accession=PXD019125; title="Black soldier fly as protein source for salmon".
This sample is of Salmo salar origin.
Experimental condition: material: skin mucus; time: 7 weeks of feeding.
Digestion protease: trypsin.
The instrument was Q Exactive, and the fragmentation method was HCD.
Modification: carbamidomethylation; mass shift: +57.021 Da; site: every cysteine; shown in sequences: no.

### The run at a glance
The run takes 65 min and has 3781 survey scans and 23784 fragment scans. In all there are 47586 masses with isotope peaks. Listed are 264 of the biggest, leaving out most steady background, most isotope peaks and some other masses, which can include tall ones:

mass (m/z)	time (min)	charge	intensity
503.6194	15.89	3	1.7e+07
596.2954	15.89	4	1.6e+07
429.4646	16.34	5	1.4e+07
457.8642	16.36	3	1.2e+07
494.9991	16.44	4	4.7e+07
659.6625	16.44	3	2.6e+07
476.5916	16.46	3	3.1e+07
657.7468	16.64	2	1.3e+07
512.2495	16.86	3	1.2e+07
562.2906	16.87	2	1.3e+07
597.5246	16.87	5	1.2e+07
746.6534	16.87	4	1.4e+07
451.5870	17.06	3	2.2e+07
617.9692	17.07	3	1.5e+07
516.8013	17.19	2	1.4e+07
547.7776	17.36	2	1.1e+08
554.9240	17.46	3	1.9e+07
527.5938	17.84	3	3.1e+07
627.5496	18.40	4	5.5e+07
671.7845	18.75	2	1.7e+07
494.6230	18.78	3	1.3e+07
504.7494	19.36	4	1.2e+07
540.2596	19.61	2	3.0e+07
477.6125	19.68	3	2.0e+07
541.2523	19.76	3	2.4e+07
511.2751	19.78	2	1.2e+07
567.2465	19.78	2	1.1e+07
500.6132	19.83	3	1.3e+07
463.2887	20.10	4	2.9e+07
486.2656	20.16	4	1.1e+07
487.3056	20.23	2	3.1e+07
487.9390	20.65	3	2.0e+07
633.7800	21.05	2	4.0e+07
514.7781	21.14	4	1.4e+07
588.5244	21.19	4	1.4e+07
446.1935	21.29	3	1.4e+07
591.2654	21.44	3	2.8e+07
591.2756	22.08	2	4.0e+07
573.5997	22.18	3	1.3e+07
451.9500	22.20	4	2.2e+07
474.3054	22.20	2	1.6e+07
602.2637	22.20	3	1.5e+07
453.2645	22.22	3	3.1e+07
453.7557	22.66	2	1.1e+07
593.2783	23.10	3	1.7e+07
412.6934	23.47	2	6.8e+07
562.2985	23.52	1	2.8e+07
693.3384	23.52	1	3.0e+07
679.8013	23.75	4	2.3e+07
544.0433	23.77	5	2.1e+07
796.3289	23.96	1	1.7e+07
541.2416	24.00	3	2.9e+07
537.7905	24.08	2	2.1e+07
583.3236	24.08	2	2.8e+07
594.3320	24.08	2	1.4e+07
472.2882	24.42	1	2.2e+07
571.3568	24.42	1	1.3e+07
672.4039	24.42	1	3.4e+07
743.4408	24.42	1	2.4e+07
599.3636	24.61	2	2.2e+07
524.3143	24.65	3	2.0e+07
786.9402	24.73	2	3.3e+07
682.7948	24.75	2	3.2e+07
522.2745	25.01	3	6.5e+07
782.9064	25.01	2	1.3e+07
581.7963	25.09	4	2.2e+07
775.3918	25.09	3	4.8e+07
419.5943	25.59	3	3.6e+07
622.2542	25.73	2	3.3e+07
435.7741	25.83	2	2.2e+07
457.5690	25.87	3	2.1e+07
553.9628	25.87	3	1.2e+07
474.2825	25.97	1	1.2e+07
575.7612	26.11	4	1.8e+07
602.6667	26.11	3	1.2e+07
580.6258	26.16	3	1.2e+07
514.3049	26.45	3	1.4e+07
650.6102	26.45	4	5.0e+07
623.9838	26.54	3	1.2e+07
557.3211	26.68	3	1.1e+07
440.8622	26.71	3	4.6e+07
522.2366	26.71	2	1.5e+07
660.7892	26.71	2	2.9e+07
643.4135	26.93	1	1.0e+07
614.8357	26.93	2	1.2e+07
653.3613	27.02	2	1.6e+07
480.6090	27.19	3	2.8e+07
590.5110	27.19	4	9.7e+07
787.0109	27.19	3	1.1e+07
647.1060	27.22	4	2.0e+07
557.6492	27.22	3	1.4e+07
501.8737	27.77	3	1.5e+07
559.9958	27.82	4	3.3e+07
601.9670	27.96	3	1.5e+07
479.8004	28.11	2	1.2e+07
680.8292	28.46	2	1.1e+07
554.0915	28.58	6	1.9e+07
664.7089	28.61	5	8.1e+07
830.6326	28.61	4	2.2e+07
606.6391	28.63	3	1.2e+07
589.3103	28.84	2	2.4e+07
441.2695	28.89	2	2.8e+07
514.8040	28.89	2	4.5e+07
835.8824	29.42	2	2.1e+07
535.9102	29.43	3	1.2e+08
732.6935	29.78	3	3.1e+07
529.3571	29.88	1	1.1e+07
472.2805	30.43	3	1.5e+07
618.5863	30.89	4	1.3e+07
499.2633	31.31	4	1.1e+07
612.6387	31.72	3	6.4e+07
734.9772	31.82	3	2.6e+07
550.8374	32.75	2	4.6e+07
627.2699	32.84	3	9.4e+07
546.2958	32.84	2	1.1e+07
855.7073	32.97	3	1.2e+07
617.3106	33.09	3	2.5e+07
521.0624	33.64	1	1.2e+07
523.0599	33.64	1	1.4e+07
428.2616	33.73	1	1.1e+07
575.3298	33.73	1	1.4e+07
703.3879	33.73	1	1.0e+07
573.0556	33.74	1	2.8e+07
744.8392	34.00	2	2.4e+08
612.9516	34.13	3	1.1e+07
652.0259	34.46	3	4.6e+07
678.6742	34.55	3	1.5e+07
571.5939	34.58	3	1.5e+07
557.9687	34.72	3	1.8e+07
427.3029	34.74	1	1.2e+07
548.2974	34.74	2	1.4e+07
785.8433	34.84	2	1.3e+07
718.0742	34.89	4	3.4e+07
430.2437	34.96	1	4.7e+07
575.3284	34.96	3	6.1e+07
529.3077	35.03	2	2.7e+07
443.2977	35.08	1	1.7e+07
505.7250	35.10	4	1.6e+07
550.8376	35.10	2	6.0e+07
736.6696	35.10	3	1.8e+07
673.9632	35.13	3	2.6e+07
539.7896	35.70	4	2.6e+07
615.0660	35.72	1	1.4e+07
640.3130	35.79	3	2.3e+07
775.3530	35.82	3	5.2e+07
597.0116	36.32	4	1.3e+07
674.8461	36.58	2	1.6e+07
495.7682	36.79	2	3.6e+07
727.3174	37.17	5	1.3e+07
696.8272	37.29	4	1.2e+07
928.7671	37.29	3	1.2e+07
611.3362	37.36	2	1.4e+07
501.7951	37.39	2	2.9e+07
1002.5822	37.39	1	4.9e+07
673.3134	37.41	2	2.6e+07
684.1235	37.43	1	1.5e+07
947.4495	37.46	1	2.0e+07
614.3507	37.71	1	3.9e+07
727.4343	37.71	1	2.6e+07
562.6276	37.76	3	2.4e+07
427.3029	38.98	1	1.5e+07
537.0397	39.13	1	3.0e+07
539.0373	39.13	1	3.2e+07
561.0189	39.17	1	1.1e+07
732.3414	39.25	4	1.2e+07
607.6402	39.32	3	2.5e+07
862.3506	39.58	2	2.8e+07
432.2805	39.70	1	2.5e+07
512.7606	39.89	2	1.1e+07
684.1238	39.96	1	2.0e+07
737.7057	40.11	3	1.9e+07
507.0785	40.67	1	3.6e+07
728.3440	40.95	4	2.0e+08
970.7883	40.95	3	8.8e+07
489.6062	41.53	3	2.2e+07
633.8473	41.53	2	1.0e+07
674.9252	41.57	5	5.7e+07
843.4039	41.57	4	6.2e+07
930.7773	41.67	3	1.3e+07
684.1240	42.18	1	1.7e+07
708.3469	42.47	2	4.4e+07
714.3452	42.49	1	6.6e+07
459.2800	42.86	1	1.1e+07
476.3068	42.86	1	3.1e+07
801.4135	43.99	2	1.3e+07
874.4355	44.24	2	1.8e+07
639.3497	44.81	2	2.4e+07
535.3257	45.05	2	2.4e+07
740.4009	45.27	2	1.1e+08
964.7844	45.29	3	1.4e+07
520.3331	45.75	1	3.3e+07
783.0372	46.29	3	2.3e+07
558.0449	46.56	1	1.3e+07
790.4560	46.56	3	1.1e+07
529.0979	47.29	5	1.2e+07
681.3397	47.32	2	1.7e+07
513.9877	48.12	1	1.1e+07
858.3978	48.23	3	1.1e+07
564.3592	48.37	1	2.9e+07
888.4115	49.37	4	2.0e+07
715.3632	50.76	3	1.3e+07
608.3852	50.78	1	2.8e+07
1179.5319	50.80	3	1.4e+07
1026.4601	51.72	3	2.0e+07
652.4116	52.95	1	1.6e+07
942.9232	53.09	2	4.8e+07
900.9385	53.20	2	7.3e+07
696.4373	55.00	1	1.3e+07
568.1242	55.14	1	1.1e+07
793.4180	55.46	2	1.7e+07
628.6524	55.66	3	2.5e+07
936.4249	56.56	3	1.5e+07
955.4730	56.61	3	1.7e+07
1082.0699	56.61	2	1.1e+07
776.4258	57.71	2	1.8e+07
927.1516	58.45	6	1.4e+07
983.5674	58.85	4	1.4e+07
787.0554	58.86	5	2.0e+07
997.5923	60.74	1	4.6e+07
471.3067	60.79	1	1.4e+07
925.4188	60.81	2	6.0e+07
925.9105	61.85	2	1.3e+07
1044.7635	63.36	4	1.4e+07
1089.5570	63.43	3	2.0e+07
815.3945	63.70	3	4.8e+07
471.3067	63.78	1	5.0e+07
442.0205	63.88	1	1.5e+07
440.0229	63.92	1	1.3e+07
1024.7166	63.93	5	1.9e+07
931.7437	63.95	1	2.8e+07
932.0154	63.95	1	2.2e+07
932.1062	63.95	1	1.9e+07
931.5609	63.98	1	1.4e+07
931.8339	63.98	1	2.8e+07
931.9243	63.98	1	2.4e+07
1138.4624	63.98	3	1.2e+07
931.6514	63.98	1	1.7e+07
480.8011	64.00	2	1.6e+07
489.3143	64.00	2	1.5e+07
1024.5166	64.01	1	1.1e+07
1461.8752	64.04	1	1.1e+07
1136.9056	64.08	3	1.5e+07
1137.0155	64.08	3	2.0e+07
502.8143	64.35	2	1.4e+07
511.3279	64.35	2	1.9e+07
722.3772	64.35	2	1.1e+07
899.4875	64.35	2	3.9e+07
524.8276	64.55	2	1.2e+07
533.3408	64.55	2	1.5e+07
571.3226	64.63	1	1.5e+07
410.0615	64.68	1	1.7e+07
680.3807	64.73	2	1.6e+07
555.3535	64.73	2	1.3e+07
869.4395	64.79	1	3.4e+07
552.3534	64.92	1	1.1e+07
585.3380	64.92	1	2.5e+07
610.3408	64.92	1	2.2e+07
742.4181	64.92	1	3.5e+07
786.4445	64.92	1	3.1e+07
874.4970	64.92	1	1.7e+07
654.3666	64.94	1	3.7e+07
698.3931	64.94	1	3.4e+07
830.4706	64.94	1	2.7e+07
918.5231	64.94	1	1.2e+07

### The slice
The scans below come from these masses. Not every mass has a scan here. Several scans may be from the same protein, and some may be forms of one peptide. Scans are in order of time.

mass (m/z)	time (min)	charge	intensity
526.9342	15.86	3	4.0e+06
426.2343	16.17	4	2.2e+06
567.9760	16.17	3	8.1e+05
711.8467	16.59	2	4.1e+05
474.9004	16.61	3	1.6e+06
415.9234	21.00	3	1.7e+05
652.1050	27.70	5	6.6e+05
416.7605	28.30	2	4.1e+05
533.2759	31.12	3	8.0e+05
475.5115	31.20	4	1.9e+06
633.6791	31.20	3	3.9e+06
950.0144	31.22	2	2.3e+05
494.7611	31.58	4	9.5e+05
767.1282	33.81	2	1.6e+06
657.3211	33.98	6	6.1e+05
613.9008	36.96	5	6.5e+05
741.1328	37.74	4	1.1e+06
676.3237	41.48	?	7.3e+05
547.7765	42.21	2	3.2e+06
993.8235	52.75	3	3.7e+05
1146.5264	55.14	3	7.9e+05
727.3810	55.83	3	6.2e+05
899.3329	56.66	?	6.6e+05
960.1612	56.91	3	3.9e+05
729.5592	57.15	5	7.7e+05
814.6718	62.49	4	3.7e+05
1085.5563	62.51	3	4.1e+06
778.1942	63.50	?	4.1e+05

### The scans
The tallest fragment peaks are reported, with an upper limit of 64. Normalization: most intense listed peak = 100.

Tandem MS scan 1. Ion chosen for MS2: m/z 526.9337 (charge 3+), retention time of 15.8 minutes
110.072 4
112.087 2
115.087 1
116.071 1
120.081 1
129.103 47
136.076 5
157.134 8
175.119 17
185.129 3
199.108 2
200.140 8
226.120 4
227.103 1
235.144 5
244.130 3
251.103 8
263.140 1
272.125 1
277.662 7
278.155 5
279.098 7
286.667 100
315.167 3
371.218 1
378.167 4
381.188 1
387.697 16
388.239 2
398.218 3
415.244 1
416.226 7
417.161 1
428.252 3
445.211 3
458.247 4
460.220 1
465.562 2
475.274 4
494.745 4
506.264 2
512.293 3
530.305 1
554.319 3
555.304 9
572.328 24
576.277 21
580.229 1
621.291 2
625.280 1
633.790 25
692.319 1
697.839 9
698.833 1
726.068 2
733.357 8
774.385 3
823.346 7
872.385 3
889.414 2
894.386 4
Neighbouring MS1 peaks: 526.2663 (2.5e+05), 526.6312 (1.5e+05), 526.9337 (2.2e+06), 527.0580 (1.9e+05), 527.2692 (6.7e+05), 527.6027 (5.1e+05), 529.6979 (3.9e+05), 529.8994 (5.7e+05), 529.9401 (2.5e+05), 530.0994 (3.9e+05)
Peak assignments: {"112.09": "Imm-R-NH3", "136.08": "Imm-Y", "157.13": "a2", "175.12": "y1", "185.13": "b2", "200.14": "int. AK", "235.14": "int. YV-CO", "244.13": "int. KD", "251.10": "int. DY-CO", "263.14": "int. YV", "277.66": "y5-H2O++", "278.16": "y5-NH3++", "279.10": "int. DY", "286.67": "y5++", "315.17": "int. AKD", "371.22": "y3-NH3", "378.17": "int. DYV", "387.70": "y7++", "388.24": "y3", "398.22": "int. PSGR", "417.16": "int. VDSD", "428.25": "b4", "445.21": "y8++", "458.25": "y4-NH3", "465.56": "y12+++", "475.27": "y4", "494.75": "y9++", "506.26": "int. KDYV", "554.32": "y5-H2O", "555.30": "y5-NH3", "572.33": "y5", "576.28": "y10++", "625.28": "y11-NH3++", "633.79": "y11++", "697.84": "y12++", "733.36": "y13++", "774.39": "y7", "872.39": "y8-NH3", "889.41": "y8"}
Peptide: IAKDYVDSDPSGRR (near certain, 99%)
From: Macrophage-capping protein (LOC106598932, A0A1S3QZ97)

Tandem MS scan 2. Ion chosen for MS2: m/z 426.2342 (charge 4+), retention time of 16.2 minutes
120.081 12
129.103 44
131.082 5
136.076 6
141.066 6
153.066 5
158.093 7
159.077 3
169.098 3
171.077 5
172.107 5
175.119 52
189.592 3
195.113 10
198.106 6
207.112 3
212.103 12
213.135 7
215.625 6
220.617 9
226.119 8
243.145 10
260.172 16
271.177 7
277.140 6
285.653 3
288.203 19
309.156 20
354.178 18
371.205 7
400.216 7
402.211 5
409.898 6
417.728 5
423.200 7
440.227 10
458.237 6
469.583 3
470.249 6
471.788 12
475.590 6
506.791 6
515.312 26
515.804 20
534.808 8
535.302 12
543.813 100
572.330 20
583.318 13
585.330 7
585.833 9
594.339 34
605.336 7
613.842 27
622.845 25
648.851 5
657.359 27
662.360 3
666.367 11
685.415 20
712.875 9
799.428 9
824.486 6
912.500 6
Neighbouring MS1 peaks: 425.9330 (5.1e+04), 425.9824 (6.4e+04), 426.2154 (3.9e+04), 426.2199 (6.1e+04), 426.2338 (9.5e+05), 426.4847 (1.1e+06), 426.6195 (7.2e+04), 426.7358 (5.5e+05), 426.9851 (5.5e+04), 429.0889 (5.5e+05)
Peak assignments: {"120.08": "Imm-F", "131.08": "int. GT-CO", "141.07": "int. GT-H2O", "158.09": "y1-NH3", "159.08": "int. GT", "169.10": "b2-NH3", "175.12": "y1", "213.14": "y3++", "220.62": "b5-H2O++", "226.12": "b3-NH3", "243.15": "b3", "271.18": "y2-NH3", "288.20": "y2", "354.18": "b4-NH3", "371.21": "b4", "402.21": "int. GSTR", "440.23": "b5-H2O", "458.24": "b5", "471.79": "y7++", "506.79": "y8-NH3++", "534.81": "y9-H2O++", "535.30": "y9-NH3++", "543.81": "y9++", "572.33": "y4", "585.33": "y10-H2O++", "585.83": "y10-H2O++ isotope", "594.34": "y10++", "613.84": "y11-H2O++", "622.85": "y11++", "657.36": "y12-H2O++", "666.37": "y12++", "685.42": "y5", "824.49": "y6-NH3"}
Peptide: KGGQSGTGSTRLFHIR (near certain, 99%)
From: Macrophage-capping protein (LOC106598932, A0A1S3QZ97)

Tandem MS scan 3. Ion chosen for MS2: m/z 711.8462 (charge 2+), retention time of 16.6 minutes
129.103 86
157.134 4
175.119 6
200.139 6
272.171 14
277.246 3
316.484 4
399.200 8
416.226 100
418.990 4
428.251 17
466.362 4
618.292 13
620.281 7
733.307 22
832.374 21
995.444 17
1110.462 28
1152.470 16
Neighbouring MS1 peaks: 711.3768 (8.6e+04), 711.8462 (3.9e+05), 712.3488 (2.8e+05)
Relative to scan 1, the neutral mass is about 156.10 Da lighter. The peaks in common include scan 1's b4 and y1. Moved by the same mass: that scan's y5 to 416.23 (y4 here), y7 to 618.29 (y6 here), y8 to 733.31 (y7 here).
Peak assignments: {"157.13": "a2", "175.12": "y1", "200.14": "int. AK", "399.20": "y4-NH3", "416.23": "y4", "428.25": "b4", "618.29": "y6", "733.31": "y7", "832.37": "y8", "995.44": "y9", "1110.46": "y10"}
Peptide: IAKDYVDSDPSGR (near certain, 99%)
From: Macrophage-capping protein (LOC106598932, A0A1S3QZ97)

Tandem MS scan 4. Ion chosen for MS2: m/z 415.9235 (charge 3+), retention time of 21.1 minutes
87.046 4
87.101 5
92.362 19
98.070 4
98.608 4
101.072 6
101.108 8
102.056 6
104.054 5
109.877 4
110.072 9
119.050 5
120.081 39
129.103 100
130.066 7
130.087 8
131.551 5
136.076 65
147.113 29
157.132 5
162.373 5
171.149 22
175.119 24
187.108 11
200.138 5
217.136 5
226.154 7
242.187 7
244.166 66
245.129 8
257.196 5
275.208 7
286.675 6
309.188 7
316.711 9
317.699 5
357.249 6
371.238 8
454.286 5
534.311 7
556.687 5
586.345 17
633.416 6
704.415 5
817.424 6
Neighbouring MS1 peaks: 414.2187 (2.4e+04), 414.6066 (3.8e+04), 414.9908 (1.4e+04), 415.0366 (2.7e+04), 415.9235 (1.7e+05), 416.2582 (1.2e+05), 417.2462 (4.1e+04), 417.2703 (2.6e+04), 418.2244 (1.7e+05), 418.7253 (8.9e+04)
Peak assignments: {"101.11": "a1", "102.06": "Imm-E", "129.10": "b2++", "130.09": "y1-NH3", "136.08": "Imm-Y", "147.11": "y1", "226.15": "y2-H2O", "244.17": "y2", "257.20": "b2", "357.25": "y3"}
Peptide: KKEIYNILPK (very likely, 90%)
From: Nuclear GTPase SLIP-GC isoform X1 (LOC106601861, A0ABM3EKN2)

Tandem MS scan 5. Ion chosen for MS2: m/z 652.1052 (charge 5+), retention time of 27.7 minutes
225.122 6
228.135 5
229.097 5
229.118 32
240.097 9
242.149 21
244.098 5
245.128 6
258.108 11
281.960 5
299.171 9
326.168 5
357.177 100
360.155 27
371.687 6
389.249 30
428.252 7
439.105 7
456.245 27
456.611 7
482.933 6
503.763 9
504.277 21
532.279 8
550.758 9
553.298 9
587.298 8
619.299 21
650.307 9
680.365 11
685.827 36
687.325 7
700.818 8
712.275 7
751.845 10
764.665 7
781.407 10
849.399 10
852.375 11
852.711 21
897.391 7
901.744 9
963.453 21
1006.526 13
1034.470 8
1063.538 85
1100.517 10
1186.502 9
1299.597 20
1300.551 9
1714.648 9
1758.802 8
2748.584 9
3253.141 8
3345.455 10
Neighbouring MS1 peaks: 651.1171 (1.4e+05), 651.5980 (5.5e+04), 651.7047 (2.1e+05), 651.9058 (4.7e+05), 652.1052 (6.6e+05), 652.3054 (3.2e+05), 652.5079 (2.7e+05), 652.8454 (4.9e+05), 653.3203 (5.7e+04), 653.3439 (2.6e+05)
Peak assignments: {"228.14": "int. QV", "229.12": "b2", "240.10": "int. EQ-H2O", "245.13": "int. PF", "258.11": "int. EQ", "357.18": "b3", "360.16": "int. PFD", "389.25": "y4", "428.25": "a4", "456.25": "b4", "504.28": "y5", "550.76": "y10++", "553.30": "b5", "619.30": "y6", "650.31": "y12++", "685.83": "y13++", "852.38": "y24+++", "852.71": "y24+++ isotope", "963.45": "y9", "1034.47": "y19++", "1100.52": "y10", "1299.60": "y12"}
Peptide: VEQVPFDASTLHSNNNMAAQHNMVDDGKGK with an M+2 precursor (very likely, 85%)
From: Macrophage-capping protein (LOC106598932, A0A1S3QZ97)

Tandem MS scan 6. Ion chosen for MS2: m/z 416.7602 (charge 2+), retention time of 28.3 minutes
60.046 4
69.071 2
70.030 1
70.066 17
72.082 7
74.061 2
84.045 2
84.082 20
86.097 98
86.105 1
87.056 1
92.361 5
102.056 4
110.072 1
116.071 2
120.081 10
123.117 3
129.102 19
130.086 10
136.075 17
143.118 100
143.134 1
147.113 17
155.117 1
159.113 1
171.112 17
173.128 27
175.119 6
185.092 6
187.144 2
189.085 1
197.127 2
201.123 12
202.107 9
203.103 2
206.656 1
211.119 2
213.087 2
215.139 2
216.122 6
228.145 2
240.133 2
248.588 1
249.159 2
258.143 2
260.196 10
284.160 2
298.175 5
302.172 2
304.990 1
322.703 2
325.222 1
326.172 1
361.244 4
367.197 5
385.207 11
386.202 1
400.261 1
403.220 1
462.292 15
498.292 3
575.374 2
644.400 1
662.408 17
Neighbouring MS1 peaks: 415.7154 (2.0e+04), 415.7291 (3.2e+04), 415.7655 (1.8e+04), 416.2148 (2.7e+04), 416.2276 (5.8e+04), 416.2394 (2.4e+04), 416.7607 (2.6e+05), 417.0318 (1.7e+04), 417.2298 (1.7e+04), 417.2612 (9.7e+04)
Peak assignments: {"74.06": "Imm-T", "84.08": "Imm-K-NH3", "86.10": "Imm-L/I", "129.10": "y1-H2O", "130.09": "y1-NH3", "143.12": "a2", "147.11": "y1", "171.11": "b2", "173.13": "int. LS-CO", "185.09": "int. TT-H2O", "187.14": "int. IT-CO", "197.13": "int. IT-H2O", "201.12": "int. LS", "203.10": "int. TT", "215.14": "int. IT", "240.13": "b3-H2O", "258.14": "b3", "260.20": "y2", "284.16": "int. SIT-H2O", "302.17": "int. SIT", "322.70": "y6-H2O++", "361.24": "y3", "403.22": "int. SITT", "462.29": "y4", "575.37": "y5", "644.40": "y6-H2O", "662.41": "y6"}
Peptide: GLSITTIK (near certain, 99%)
From: Macrophage-capping protein (LOC106598932, A0A1S3QZ97)

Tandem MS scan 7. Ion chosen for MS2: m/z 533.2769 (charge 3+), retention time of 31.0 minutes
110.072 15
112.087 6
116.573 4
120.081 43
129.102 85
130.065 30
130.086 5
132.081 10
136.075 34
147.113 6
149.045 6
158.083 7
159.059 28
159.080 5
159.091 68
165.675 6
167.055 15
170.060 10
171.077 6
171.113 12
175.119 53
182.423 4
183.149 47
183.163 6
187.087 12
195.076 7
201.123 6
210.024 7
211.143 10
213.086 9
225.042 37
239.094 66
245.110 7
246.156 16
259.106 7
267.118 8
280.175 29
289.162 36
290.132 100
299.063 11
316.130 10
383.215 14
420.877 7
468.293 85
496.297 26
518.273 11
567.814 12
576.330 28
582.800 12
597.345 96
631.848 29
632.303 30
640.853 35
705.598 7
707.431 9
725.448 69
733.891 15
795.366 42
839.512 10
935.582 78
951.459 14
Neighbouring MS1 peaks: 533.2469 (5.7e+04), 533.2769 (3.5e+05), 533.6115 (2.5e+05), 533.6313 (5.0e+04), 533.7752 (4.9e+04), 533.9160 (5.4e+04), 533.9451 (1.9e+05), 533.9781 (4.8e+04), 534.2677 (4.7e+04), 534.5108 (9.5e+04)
Peak assignments: {"110.07": "Imm-H", "112.09": "Imm-R-NH3", "159.09": "Imm-W", "175.12": "y1", "183.15": "int. PL-CO", "211.14": "int. PL", "213.09": "int. DP", "246.16": "y2", "290.13": "a2", "316.13": "int. WE", "383.22": "y3", "468.29": "y8++", "496.30": "y4", "567.81": "y10-NH3++", "576.33": "y10++", "597.35": "y5", "631.85": "y11-H2O++", "640.85": "y11++", "707.43": "y6-H2O", "725.45": "y6", "733.89": "y12++", "935.58": "y8"}
Peptide: MWETDPLKTIHAR (near certain, 99%)
From: Macrophage-capping protein (LOC106598932, A0A1S3QZ97)

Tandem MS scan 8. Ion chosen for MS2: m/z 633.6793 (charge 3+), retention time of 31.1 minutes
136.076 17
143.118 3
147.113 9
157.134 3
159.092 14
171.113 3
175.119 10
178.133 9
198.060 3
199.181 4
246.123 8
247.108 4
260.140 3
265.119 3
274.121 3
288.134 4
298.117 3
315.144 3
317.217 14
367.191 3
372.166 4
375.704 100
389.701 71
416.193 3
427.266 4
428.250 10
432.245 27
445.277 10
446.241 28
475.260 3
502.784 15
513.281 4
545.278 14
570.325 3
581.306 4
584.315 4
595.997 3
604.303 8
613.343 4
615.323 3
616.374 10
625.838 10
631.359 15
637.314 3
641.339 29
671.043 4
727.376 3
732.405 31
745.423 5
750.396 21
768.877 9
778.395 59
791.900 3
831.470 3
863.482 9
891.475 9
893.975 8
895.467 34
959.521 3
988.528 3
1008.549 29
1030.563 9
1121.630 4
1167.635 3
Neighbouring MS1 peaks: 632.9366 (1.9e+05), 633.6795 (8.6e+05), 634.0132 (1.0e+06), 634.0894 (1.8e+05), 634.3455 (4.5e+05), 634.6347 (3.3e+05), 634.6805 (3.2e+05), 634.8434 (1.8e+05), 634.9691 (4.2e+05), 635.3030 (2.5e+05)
Peak assignments: {"136.08": "Imm-Y", "143.12": "a2", "147.11": "y1", "159.09": "Imm-W", "171.11": "b2", "247.11": "int. YT-H2O", "260.14": "int. TW-CO", "265.12": "int. YT", "288.13": "int. TW", "315.14": "int. WQ", "317.22": "y3", "372.17": "int. WQG", "389.70": "b7++", "416.19": "int. TWQ", "427.27": "y4-H2O", "428.25": "y4-NH3", "445.28": "y4", "446.24": "b8++", "502.78": "b9++", "513.28": "b5", "584.32": "b10++", "613.34": "a6", "625.84": "b11-H2O++", "631.36": "y5", "641.34": "b6", "732.41": "y6", "750.40": "a7", "778.40": "b7", "791.90": "b13++", "863.48": "a8", "891.48": "b8", "895.47": "y7", "1008.55": "y8", "1121.63": "y9", "1167.64": "b10"}
Peptide: LGGREQHIIYTWQGLK (near certain, 99%)
From: Macrophage-capping protein (LOC106598932, A0A1S3QZ97)
Probable co-eluting peptide: VAMM(+15.99)EYMAQVKETAQR (3+), giving y1 175.12, y4 475.26, y5 604.30, y7 831.47, y8 959.52, y9 1030.56

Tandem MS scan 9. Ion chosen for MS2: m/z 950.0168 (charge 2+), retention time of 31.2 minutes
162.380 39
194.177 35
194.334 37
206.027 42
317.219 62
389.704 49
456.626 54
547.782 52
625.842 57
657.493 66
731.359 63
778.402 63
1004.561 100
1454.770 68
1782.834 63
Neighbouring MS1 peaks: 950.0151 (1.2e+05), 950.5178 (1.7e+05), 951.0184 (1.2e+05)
Peak assignments: {"317.22": "y3", "625.84": "b11-H2O++", "778.40": "b7", "1004.56": "b9", "1454.77": "b12"}
Peptide: LGGREQHIIYTWQGLK (very likely, 90%)
From: Macrophage-capping protein (LOC106598932, A0A1S3QZ97)

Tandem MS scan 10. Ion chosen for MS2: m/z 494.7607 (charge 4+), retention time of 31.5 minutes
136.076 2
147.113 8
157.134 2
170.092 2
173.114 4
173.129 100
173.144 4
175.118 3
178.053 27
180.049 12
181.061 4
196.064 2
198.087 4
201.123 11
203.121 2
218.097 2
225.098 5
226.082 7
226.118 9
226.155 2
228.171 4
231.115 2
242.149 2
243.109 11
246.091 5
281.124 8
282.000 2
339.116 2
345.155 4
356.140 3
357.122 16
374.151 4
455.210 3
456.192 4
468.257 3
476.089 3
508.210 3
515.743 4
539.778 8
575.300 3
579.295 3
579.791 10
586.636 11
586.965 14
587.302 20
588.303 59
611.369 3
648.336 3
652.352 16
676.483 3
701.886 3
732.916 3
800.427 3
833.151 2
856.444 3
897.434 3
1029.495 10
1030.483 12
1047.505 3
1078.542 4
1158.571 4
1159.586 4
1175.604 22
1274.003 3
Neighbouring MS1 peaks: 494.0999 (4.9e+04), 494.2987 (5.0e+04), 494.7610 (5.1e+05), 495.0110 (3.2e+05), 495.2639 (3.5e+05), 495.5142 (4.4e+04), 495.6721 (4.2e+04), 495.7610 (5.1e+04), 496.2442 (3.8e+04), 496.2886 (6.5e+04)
Peak assignments: {"147.11": "y1", "173.13": "a2", "201.12": "b2", "203.12": "int. MV-CO", "218.10": "int. NM-CO", "226.16": "int. KP", "228.17": "int. VK", "231.12": "int. MV", "242.15": "int. LQ", "243.11": "int. QN", "246.09": "int. NM", "374.15": "int. QNM", "468.26": "y12+++", "539.78": "y9++", "579.30": "y10-H2O++", "579.79": "y10-NH3++", "588.30": "y10++", "611.37": "int. PPRLF", "652.35": "y11++", "701.89": "y12++", "1078.54": "y9", "1158.57": "y10-NH3", "1175.60": "y10"}
Peptide: SLQNMVKPPRLFGCSNK (very likely, 90%)
From: Macrophage-capping protein (LOC106598932, A0A1S3QZ97)

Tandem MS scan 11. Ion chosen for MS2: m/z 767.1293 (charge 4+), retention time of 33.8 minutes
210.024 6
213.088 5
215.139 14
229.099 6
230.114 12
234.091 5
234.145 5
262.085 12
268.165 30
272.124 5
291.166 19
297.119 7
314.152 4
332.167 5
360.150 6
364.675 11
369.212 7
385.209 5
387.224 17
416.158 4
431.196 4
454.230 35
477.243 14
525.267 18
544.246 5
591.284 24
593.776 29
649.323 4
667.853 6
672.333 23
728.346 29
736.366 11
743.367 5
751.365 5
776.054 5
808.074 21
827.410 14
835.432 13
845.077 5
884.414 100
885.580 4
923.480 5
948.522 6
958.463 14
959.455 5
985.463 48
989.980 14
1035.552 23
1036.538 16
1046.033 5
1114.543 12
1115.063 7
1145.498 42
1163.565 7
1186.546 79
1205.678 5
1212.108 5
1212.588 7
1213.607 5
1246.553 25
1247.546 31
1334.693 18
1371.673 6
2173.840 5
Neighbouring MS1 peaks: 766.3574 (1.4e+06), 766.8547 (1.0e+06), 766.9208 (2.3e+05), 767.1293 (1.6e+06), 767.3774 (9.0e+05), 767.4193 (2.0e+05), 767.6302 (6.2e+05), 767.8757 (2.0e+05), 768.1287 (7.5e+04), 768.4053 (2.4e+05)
Peak assignments: {"314.15": "int. LMS-H2O", "332.17": "int. LMS", "364.68": "y7++", "477.24": "y5", "591.28": "y6", "593.78": "y11++", "728.35": "y7", "743.37": "y20+++", "808.07": "y22+++", "827.41": "y8", "958.46": "y9", "1046.03": "y19++", "1114.54": "y20++", "1186.55": "y11", "1371.67": "y13"}
Peptide: VTQGQEPPHLMSLFQGKPMMVHNGGTSR with an M+1 precursor (very likely, 90%)
From: Macrophage-capping protein (LOC106598932, A0A1S3QZ97)

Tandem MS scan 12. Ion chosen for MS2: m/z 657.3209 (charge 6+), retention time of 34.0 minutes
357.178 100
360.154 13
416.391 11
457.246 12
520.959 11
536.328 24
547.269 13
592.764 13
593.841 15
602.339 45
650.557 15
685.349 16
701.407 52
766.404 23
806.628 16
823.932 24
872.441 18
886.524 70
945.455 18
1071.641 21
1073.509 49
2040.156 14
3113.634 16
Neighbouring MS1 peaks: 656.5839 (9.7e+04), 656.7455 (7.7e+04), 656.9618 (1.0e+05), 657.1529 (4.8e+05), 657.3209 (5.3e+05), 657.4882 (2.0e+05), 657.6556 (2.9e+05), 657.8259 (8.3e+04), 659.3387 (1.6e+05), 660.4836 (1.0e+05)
Peak assignments: {"357.18": "b3", "360.15": "int. PFD", "536.33": "y9++", "593.84": "y10++", "602.34": "y4", "701.41": "y5", "766.40": "y13++", "886.52": "y7", "1071.64": "y9"}
Peptide: VEQVPFDASTLHSNNNMAAQHNMVDDGKGKVQIWR with an M+2 precursor (toss-up, 50%)
From: Macrophage-capping protein (LOC106598932, A0A1S3QZ97), if the peptide is right

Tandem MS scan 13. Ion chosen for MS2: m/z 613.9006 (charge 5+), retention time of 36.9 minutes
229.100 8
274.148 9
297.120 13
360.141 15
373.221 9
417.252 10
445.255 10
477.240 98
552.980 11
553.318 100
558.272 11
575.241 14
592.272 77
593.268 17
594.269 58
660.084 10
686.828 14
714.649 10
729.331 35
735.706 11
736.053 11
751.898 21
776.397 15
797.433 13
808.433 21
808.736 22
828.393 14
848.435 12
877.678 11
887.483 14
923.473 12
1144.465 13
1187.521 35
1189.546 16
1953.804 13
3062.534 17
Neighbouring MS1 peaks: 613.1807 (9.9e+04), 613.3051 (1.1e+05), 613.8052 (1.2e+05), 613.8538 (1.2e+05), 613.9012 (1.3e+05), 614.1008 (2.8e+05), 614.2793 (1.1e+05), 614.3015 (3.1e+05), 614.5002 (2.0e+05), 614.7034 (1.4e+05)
Peak assignments: {"229.10": "int. PM", "360.14": "int. PMM", "445.26": "int. PPHL", "477.24": "y5", "575.24": "y6-NH3", "592.27": "y6", "594.27": "y11++", "686.83": "y13++", "729.33": "y7", "828.39": "y8", "1187.52": "y11"}
Peptide: VTQGQEPPHLMSLFQGKPMMVHN(+0.98)GGTSR (toss-up, 60%)
From: Macrophage-capping protein (LOC106598932, A0A1S3QZ97), if the peptide is right

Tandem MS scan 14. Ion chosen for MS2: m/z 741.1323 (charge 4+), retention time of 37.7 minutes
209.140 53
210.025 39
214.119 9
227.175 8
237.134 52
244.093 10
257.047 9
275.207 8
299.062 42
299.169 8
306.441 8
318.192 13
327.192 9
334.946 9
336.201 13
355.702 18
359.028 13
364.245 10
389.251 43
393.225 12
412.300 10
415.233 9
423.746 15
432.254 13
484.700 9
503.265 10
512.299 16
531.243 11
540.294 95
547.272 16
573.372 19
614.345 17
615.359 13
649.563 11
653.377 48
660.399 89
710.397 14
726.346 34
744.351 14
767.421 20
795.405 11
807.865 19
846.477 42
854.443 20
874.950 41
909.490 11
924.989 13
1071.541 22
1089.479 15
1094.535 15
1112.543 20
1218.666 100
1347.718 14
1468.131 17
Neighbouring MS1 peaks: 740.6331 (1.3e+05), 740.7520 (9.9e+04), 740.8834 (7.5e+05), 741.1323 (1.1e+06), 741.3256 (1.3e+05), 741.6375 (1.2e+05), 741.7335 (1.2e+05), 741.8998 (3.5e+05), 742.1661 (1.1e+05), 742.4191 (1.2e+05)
Peak assignments: {"209.14": "a2", "214.12": "int. NV", "237.13": "b2", "275.21": "y2", "299.17": "int. ALGG", "318.19": "b3-H2O", "327.19": "b6++", "336.20": "b3", "355.70": "b7++", "389.25": "y4", "393.23": "b4", "415.23": "y8-NH3++", "423.75": "y8++", "512.30": "a5", "540.29": "b5", "573.37": "y6", "653.38": "b6", "660.40": "y7", "710.40": "b7", "767.42": "b8", "846.48": "y8", "854.44": "b9", "874.95": "y17++", "1094.54": "b12-H2O", "1112.54": "b12", "1218.67": "y12", "1347.72": "y13"}
Peptide: HVVGFLGGSGSNVSEGKEPAGFWSALGGKK with an M+2 precursor (near certain, 99%)
From: Macrophage-capping protein (LOC106598932, A0A1S3QZ97)

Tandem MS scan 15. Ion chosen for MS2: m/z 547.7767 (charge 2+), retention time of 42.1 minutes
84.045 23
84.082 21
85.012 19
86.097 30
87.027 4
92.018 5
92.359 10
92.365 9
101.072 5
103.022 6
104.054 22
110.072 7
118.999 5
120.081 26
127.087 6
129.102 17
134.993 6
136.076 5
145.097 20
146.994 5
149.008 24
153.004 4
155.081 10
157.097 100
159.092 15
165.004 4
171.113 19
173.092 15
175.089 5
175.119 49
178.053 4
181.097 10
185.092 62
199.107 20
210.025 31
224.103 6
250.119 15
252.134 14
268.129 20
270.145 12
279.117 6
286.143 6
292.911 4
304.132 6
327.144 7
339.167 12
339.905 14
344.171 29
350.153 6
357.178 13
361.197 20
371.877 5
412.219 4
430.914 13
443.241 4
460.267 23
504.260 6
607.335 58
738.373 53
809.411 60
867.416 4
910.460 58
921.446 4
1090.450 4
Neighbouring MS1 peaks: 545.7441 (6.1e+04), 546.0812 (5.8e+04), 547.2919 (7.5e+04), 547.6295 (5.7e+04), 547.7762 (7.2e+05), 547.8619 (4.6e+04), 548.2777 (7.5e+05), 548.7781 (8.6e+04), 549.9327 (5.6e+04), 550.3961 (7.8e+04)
Peak assignments: {"104.05": "Imm-M", "120.08": "Imm-F", "145.10": "int. TA-CO", "155.08": "int. TA-H2O", "157.10": "a2", "159.09": "Imm-W", "171.11": "int. PT-CO", "173.09": "int. TA", "175.12": "y1", "181.10": "int. PT-H2O", "185.09": "b2", "199.11": "int. PT", "252.13": "int. PTA-H2O", "268.13": "b3-H2O", "270.15": "int. PTA", "279.12": "int. MF", "286.14": "b3", "304.13": "int. TAM", "339.17": "b4-H2O", "344.17": "y2-NH3", "350.15": "int. AMF", "357.18": "b4", "361.20": "y2", "443.24": "y3-NH3", "460.27": "y3", "504.26": "y8++", "607.34": "y4", "738.37": "y5", "809.41": "y6", "910.46": "y7"}
Peptide: SPTAMFVWR (near certain, 99%)
From: Macrophage-capping protein (LOC106598932, A0A1S3QZ97)

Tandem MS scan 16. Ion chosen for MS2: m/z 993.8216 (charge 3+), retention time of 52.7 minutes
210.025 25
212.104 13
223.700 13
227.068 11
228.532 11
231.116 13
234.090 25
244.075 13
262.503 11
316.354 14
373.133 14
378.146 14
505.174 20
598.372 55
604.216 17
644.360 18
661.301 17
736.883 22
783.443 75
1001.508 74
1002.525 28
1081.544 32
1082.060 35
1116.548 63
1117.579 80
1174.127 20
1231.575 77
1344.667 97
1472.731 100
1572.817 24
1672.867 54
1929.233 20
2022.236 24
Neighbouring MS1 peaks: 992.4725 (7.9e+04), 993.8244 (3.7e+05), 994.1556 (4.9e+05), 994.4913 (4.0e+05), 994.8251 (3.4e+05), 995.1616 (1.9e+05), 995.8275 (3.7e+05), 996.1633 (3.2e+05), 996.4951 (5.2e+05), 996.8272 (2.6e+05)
Peak assignments: {"234.09": "a2", "244.08": "b2-H2O", "373.13": "int. QDE", "505.17": "b4", "598.37": "y5", "736.88": "y14++", "783.44": "y8", "1001.51": "y10", "1002.53": "y19++", "1116.55": "y11", "1231.58": "y12", "1344.67": "y13", "1472.73": "y14", "1672.87": "y16"}
Peptide: CTQDELAASAFLTVKLDDSMGGAPVQVR (very likely, 90%)
From: Macrophage-capping protein (LOC106598932, A0A1S3QZ97)

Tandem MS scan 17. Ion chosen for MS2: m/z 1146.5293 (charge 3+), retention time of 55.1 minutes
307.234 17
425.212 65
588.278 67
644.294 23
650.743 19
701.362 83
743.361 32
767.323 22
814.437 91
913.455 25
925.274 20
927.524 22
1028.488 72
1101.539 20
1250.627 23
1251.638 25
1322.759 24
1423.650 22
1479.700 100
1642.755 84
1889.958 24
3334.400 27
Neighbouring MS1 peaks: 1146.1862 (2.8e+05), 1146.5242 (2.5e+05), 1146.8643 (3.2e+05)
Peak assignments: {"425.21": "y3", "588.28": "y4", "644.29": "b6", "701.36": "y5", "743.36": "b7", "814.44": "y6", "913.46": "b9", "927.52": "y7", "1028.49": "b10", "1250.63": "y9", "1251.64": "y9 isotope", "1479.70": "y12", "1642.76": "y13"}
Peptide: VEDGDKVAVDPSSYGQFYGGDCYLILYSYR with an M+1 precursor (very likely, 90%)
From: Macrophage-capping protein (LOC106598932, A0A1S3QZ97)

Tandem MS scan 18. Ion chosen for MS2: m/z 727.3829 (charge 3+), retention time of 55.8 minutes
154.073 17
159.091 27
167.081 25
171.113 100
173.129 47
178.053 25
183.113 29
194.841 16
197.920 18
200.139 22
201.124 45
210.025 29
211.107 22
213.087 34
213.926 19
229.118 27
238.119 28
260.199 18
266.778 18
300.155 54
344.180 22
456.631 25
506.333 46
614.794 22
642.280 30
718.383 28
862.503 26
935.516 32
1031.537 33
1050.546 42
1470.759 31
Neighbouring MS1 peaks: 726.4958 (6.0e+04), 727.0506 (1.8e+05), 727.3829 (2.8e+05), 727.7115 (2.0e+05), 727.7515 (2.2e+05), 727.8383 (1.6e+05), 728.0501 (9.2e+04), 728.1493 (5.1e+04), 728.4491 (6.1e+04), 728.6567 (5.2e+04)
Peak assignments: {"171.11": "b2", "260.20": "y2", "300.16": "b3", "506.33": "y4", "935.52": "y8"}
Peptide: AVEVEPSASFLNTNDVFVLK with an M+1 precursor (toss-up, 55%); else AVEVEPSASFLN(+0.98)TNDVFVLK (long shot, 30%)
The extra dalton could be deamidation or an isotope peak.
From: Macrophage-capping protein (LOC106598932, A0A1S3QZ97)

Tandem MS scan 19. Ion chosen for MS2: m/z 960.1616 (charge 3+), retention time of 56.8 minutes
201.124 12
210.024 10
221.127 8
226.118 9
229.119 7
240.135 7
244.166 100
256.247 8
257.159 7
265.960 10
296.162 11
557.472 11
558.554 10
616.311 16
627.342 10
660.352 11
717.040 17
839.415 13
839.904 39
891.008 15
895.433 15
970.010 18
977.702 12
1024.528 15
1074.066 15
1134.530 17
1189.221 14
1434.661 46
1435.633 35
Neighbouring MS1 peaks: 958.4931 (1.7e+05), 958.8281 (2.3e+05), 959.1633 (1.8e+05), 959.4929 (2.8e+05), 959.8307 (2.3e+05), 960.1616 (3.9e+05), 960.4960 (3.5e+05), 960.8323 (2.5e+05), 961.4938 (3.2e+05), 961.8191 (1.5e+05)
Peak assignments: {"240.14": "b3-H2O", "244.17": "y2", "296.16": "int. PPT", "616.31": "y5", "839.42": "y14++", "1134.53": "y9"}
Peptide: GLSITTIKQGAEPPTFTGWFQAWDPK with an M+2 precursor (toss-up, 60%)
From: Macrophage-capping protein (LOC106598932, A0A1S3QZ97), if the peptide is right

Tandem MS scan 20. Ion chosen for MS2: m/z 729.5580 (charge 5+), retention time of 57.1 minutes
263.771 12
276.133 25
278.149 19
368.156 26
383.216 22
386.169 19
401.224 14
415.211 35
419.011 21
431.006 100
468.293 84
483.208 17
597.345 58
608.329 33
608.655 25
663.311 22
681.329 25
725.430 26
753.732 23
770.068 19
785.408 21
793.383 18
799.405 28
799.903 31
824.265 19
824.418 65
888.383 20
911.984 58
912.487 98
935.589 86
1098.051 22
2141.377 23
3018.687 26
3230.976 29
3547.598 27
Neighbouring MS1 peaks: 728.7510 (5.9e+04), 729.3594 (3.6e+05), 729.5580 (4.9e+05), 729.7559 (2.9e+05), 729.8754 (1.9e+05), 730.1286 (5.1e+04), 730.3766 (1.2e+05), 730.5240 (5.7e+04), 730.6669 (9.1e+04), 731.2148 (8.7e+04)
Peak assignments: {"276.13": "int. FQ", "368.16": "b4-H2O", "383.22": "y3", "386.17": "b4", "468.29": "y8++", "597.35": "y5", "608.33": "y15+++", "663.31": "b7-H2O", "681.33": "b7", "725.43": "y6", "799.41": "y13++", "799.90": "y13++ isotope", "911.98": "y15++", "912.49": "y15++ isotope", "935.59": "y8", "1098.05": "y18++"}
Peptide: QGAEPPTFTGWFQAWDPKMWETDPLKTIHAR with an M+2 precursor (very likely, 85%)
From: Macrophage-capping protein (LOC106598932, A0A1S3QZ97)

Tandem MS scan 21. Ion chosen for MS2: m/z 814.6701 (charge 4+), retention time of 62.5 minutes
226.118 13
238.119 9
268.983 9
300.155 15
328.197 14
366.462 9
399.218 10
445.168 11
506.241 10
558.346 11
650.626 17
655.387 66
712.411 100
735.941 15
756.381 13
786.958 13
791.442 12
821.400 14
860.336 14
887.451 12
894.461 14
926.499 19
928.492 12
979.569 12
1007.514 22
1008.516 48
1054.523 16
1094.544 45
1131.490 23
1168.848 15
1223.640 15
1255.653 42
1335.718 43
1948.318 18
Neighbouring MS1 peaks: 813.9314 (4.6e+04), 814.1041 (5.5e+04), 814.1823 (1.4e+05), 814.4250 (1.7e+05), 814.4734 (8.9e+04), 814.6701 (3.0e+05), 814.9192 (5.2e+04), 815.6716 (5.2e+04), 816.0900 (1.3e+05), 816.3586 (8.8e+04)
Peak assignments: {"300.16": "b3", "399.22": "b4", "445.17": "int. NTND", "791.44": "y13++", "1007.51": "y8", "1008.52": "y8 isotope", "1054.52": "y18-NH3++", "1094.54": "y9", "1223.64": "b23++", "1335.72": "y11"}
Peptide: AVEVEPSASFLNTNDVFVLKSPTAMFVWR with an M+1 precursor (very likely, 85%)
From: Macrophage-capping protein (LOC106598932, A0A1S3QZ97)

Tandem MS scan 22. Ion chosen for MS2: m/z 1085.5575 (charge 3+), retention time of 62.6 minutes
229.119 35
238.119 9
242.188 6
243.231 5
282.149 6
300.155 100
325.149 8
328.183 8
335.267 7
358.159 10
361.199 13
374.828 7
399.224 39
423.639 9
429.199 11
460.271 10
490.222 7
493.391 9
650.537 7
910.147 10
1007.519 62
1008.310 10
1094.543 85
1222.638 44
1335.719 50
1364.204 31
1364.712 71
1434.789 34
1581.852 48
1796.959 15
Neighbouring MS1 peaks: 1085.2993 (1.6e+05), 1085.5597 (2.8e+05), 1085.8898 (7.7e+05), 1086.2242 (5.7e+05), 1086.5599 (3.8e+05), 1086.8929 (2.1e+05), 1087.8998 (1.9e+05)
Peak assignments: {"229.12": "int. VE", "242.19": "int. LK", "282.15": "b3-H2O", "300.16": "b3", "358.16": "int. EVE", "361.20": "y2", "399.22": "b4", "460.27": "y3", "1007.52": "y8", "1094.54": "y9", "1222.64": "y10", "1335.72": "y11", "1364.20": "y24++", "1364.71": "y24++ isotope", "1434.79": "y12", "1581.85": "y13"}
Peptide: AVEVEPSASFLNTNDVFVLKSPTAMFVWR (very likely, 90%)
From: Macrophage-capping protein (LOC106598932, A0A1S3QZ97)

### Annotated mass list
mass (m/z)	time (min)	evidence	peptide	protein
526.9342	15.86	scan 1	IAKDYVDSDPSGRR	Macrophage-capping protein (A0A1S3QZ97)
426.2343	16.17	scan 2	KGGQSGTGSTRLFHIR	Macrophage-capping protein (A0A1S3QZ97)
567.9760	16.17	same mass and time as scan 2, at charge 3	KGGQSGTGSTRLFHIR	Macrophage-capping protein (A0A1S3QZ97)
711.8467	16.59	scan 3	IAKDYVDSDPSGR	Macrophage-capping protein (A0A1S3QZ97)
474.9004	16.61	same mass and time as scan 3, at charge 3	IAKDYVDSDPSGR	Macrophage-capping protein (A0A1S3QZ97)
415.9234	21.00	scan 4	KKEIYNILPK	Nuclear GTPase SLIP-GC isoform X1 (A0ABM3EKN2)
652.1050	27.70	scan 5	VEQVPFDASTLHSNNNMAAQHNMVDDGKGK with an M+2 precursor	Macrophage-capping protein (A0A1S3QZ97)
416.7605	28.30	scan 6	GLSITTIK	Macrophage-capping protein (A0A1S3QZ97)
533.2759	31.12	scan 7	MWETDPLKTIHAR	Macrophage-capping protein (A0A1S3QZ97)
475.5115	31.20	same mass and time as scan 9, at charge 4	LGGREQHIIYTWQGLK	Macrophage-capping protein (A0A1S3QZ97)
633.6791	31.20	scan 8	LGGREQHIIYTWQGLK	Macrophage-capping protein (A0A1S3QZ97)
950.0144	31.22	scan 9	LGGREQHIIYTWQGLK	Macrophage-capping protein (A0A1S3QZ97)
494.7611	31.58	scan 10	SLQNMVKPPRLFGCSNK	Macrophage-capping protein (A0A1S3QZ97)
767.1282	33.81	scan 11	VTQGQEPPHLMSLFQGKPMMVHNGGTSR with an M+1 precursor	Macrophage-capping protein (A0A1S3QZ97)
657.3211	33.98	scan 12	VEQVPFDASTLHSNNNMAAQHNMVDDGKGKVQIWR with an M+2 precursor (only a guess)	Macrophage-capping protein (A0A1S3QZ97), if the peptide is right
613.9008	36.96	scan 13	VTQGQEPPHLMSLFQGKPMMVHN(+0.98)GGTSR (uncertain)	Macrophage-capping protein (A0A1S3QZ97), if the peptide is right
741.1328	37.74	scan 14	HVVGFLGGSGSNVSEGKEPAGFWSALGGKK with an M+2 precursor	Macrophage-capping protein (A0A1S3QZ97)
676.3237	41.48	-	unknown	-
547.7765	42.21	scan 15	SPTAMFVWR	Macrophage-capping protein (A0A1S3QZ97)
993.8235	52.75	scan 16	CTQDELAASAFLTVKLDDSMGGAPVQVR	Macrophage-capping protein (A0A1S3QZ97)
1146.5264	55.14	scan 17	VEDGDKVAVDPSSYGQFYGGDCYLILYSYR with an M+1 precursor	Macrophage-capping protein (A0A1S3QZ97)
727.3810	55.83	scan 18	AVEVEPSASFLNTNDVFVLK with an M+1 precursor (uncertain)	Macrophage-capping protein (A0A1S3QZ97)
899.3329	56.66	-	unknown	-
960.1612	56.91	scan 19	GLSITTIKQGAEPPTFTGWFQAWDPK with an M+2 precursor (uncertain)	Macrophage-capping protein (A0A1S3QZ97), if the peptide is right
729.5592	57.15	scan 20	QGAEPPTFTGWFQAWDPKMWETDPLKTIHAR with an M+2 precursor	Macrophage-capping protein (A0A1S3QZ97)
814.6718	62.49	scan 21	AVEVEPSASFLNTNDVFVLKSPTAMFVWR with an M+1 precursor	Macrophage-capping protein (A0A1S3QZ97)
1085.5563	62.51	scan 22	AVEVEPSASFLNTNDVFVLKSPTAMFVWR	Macrophage-capping protein (A0A1S3QZ97)
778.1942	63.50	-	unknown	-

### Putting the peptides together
- Scans 1, 2, 3, 5, 6, 7, 8, 9, 10, 11, 14, 15, 16, 17, 18, 20, 21 and 22: 16 peptides of Macrophage-capping protein (LOC106598932, A0A1S3QZ97). These scans cover residues 361-390, 396-513, 522-550, 564-593, 600-616 and 667-719 of its 720 residues. Scans 12, 13 and 19 may belong here too.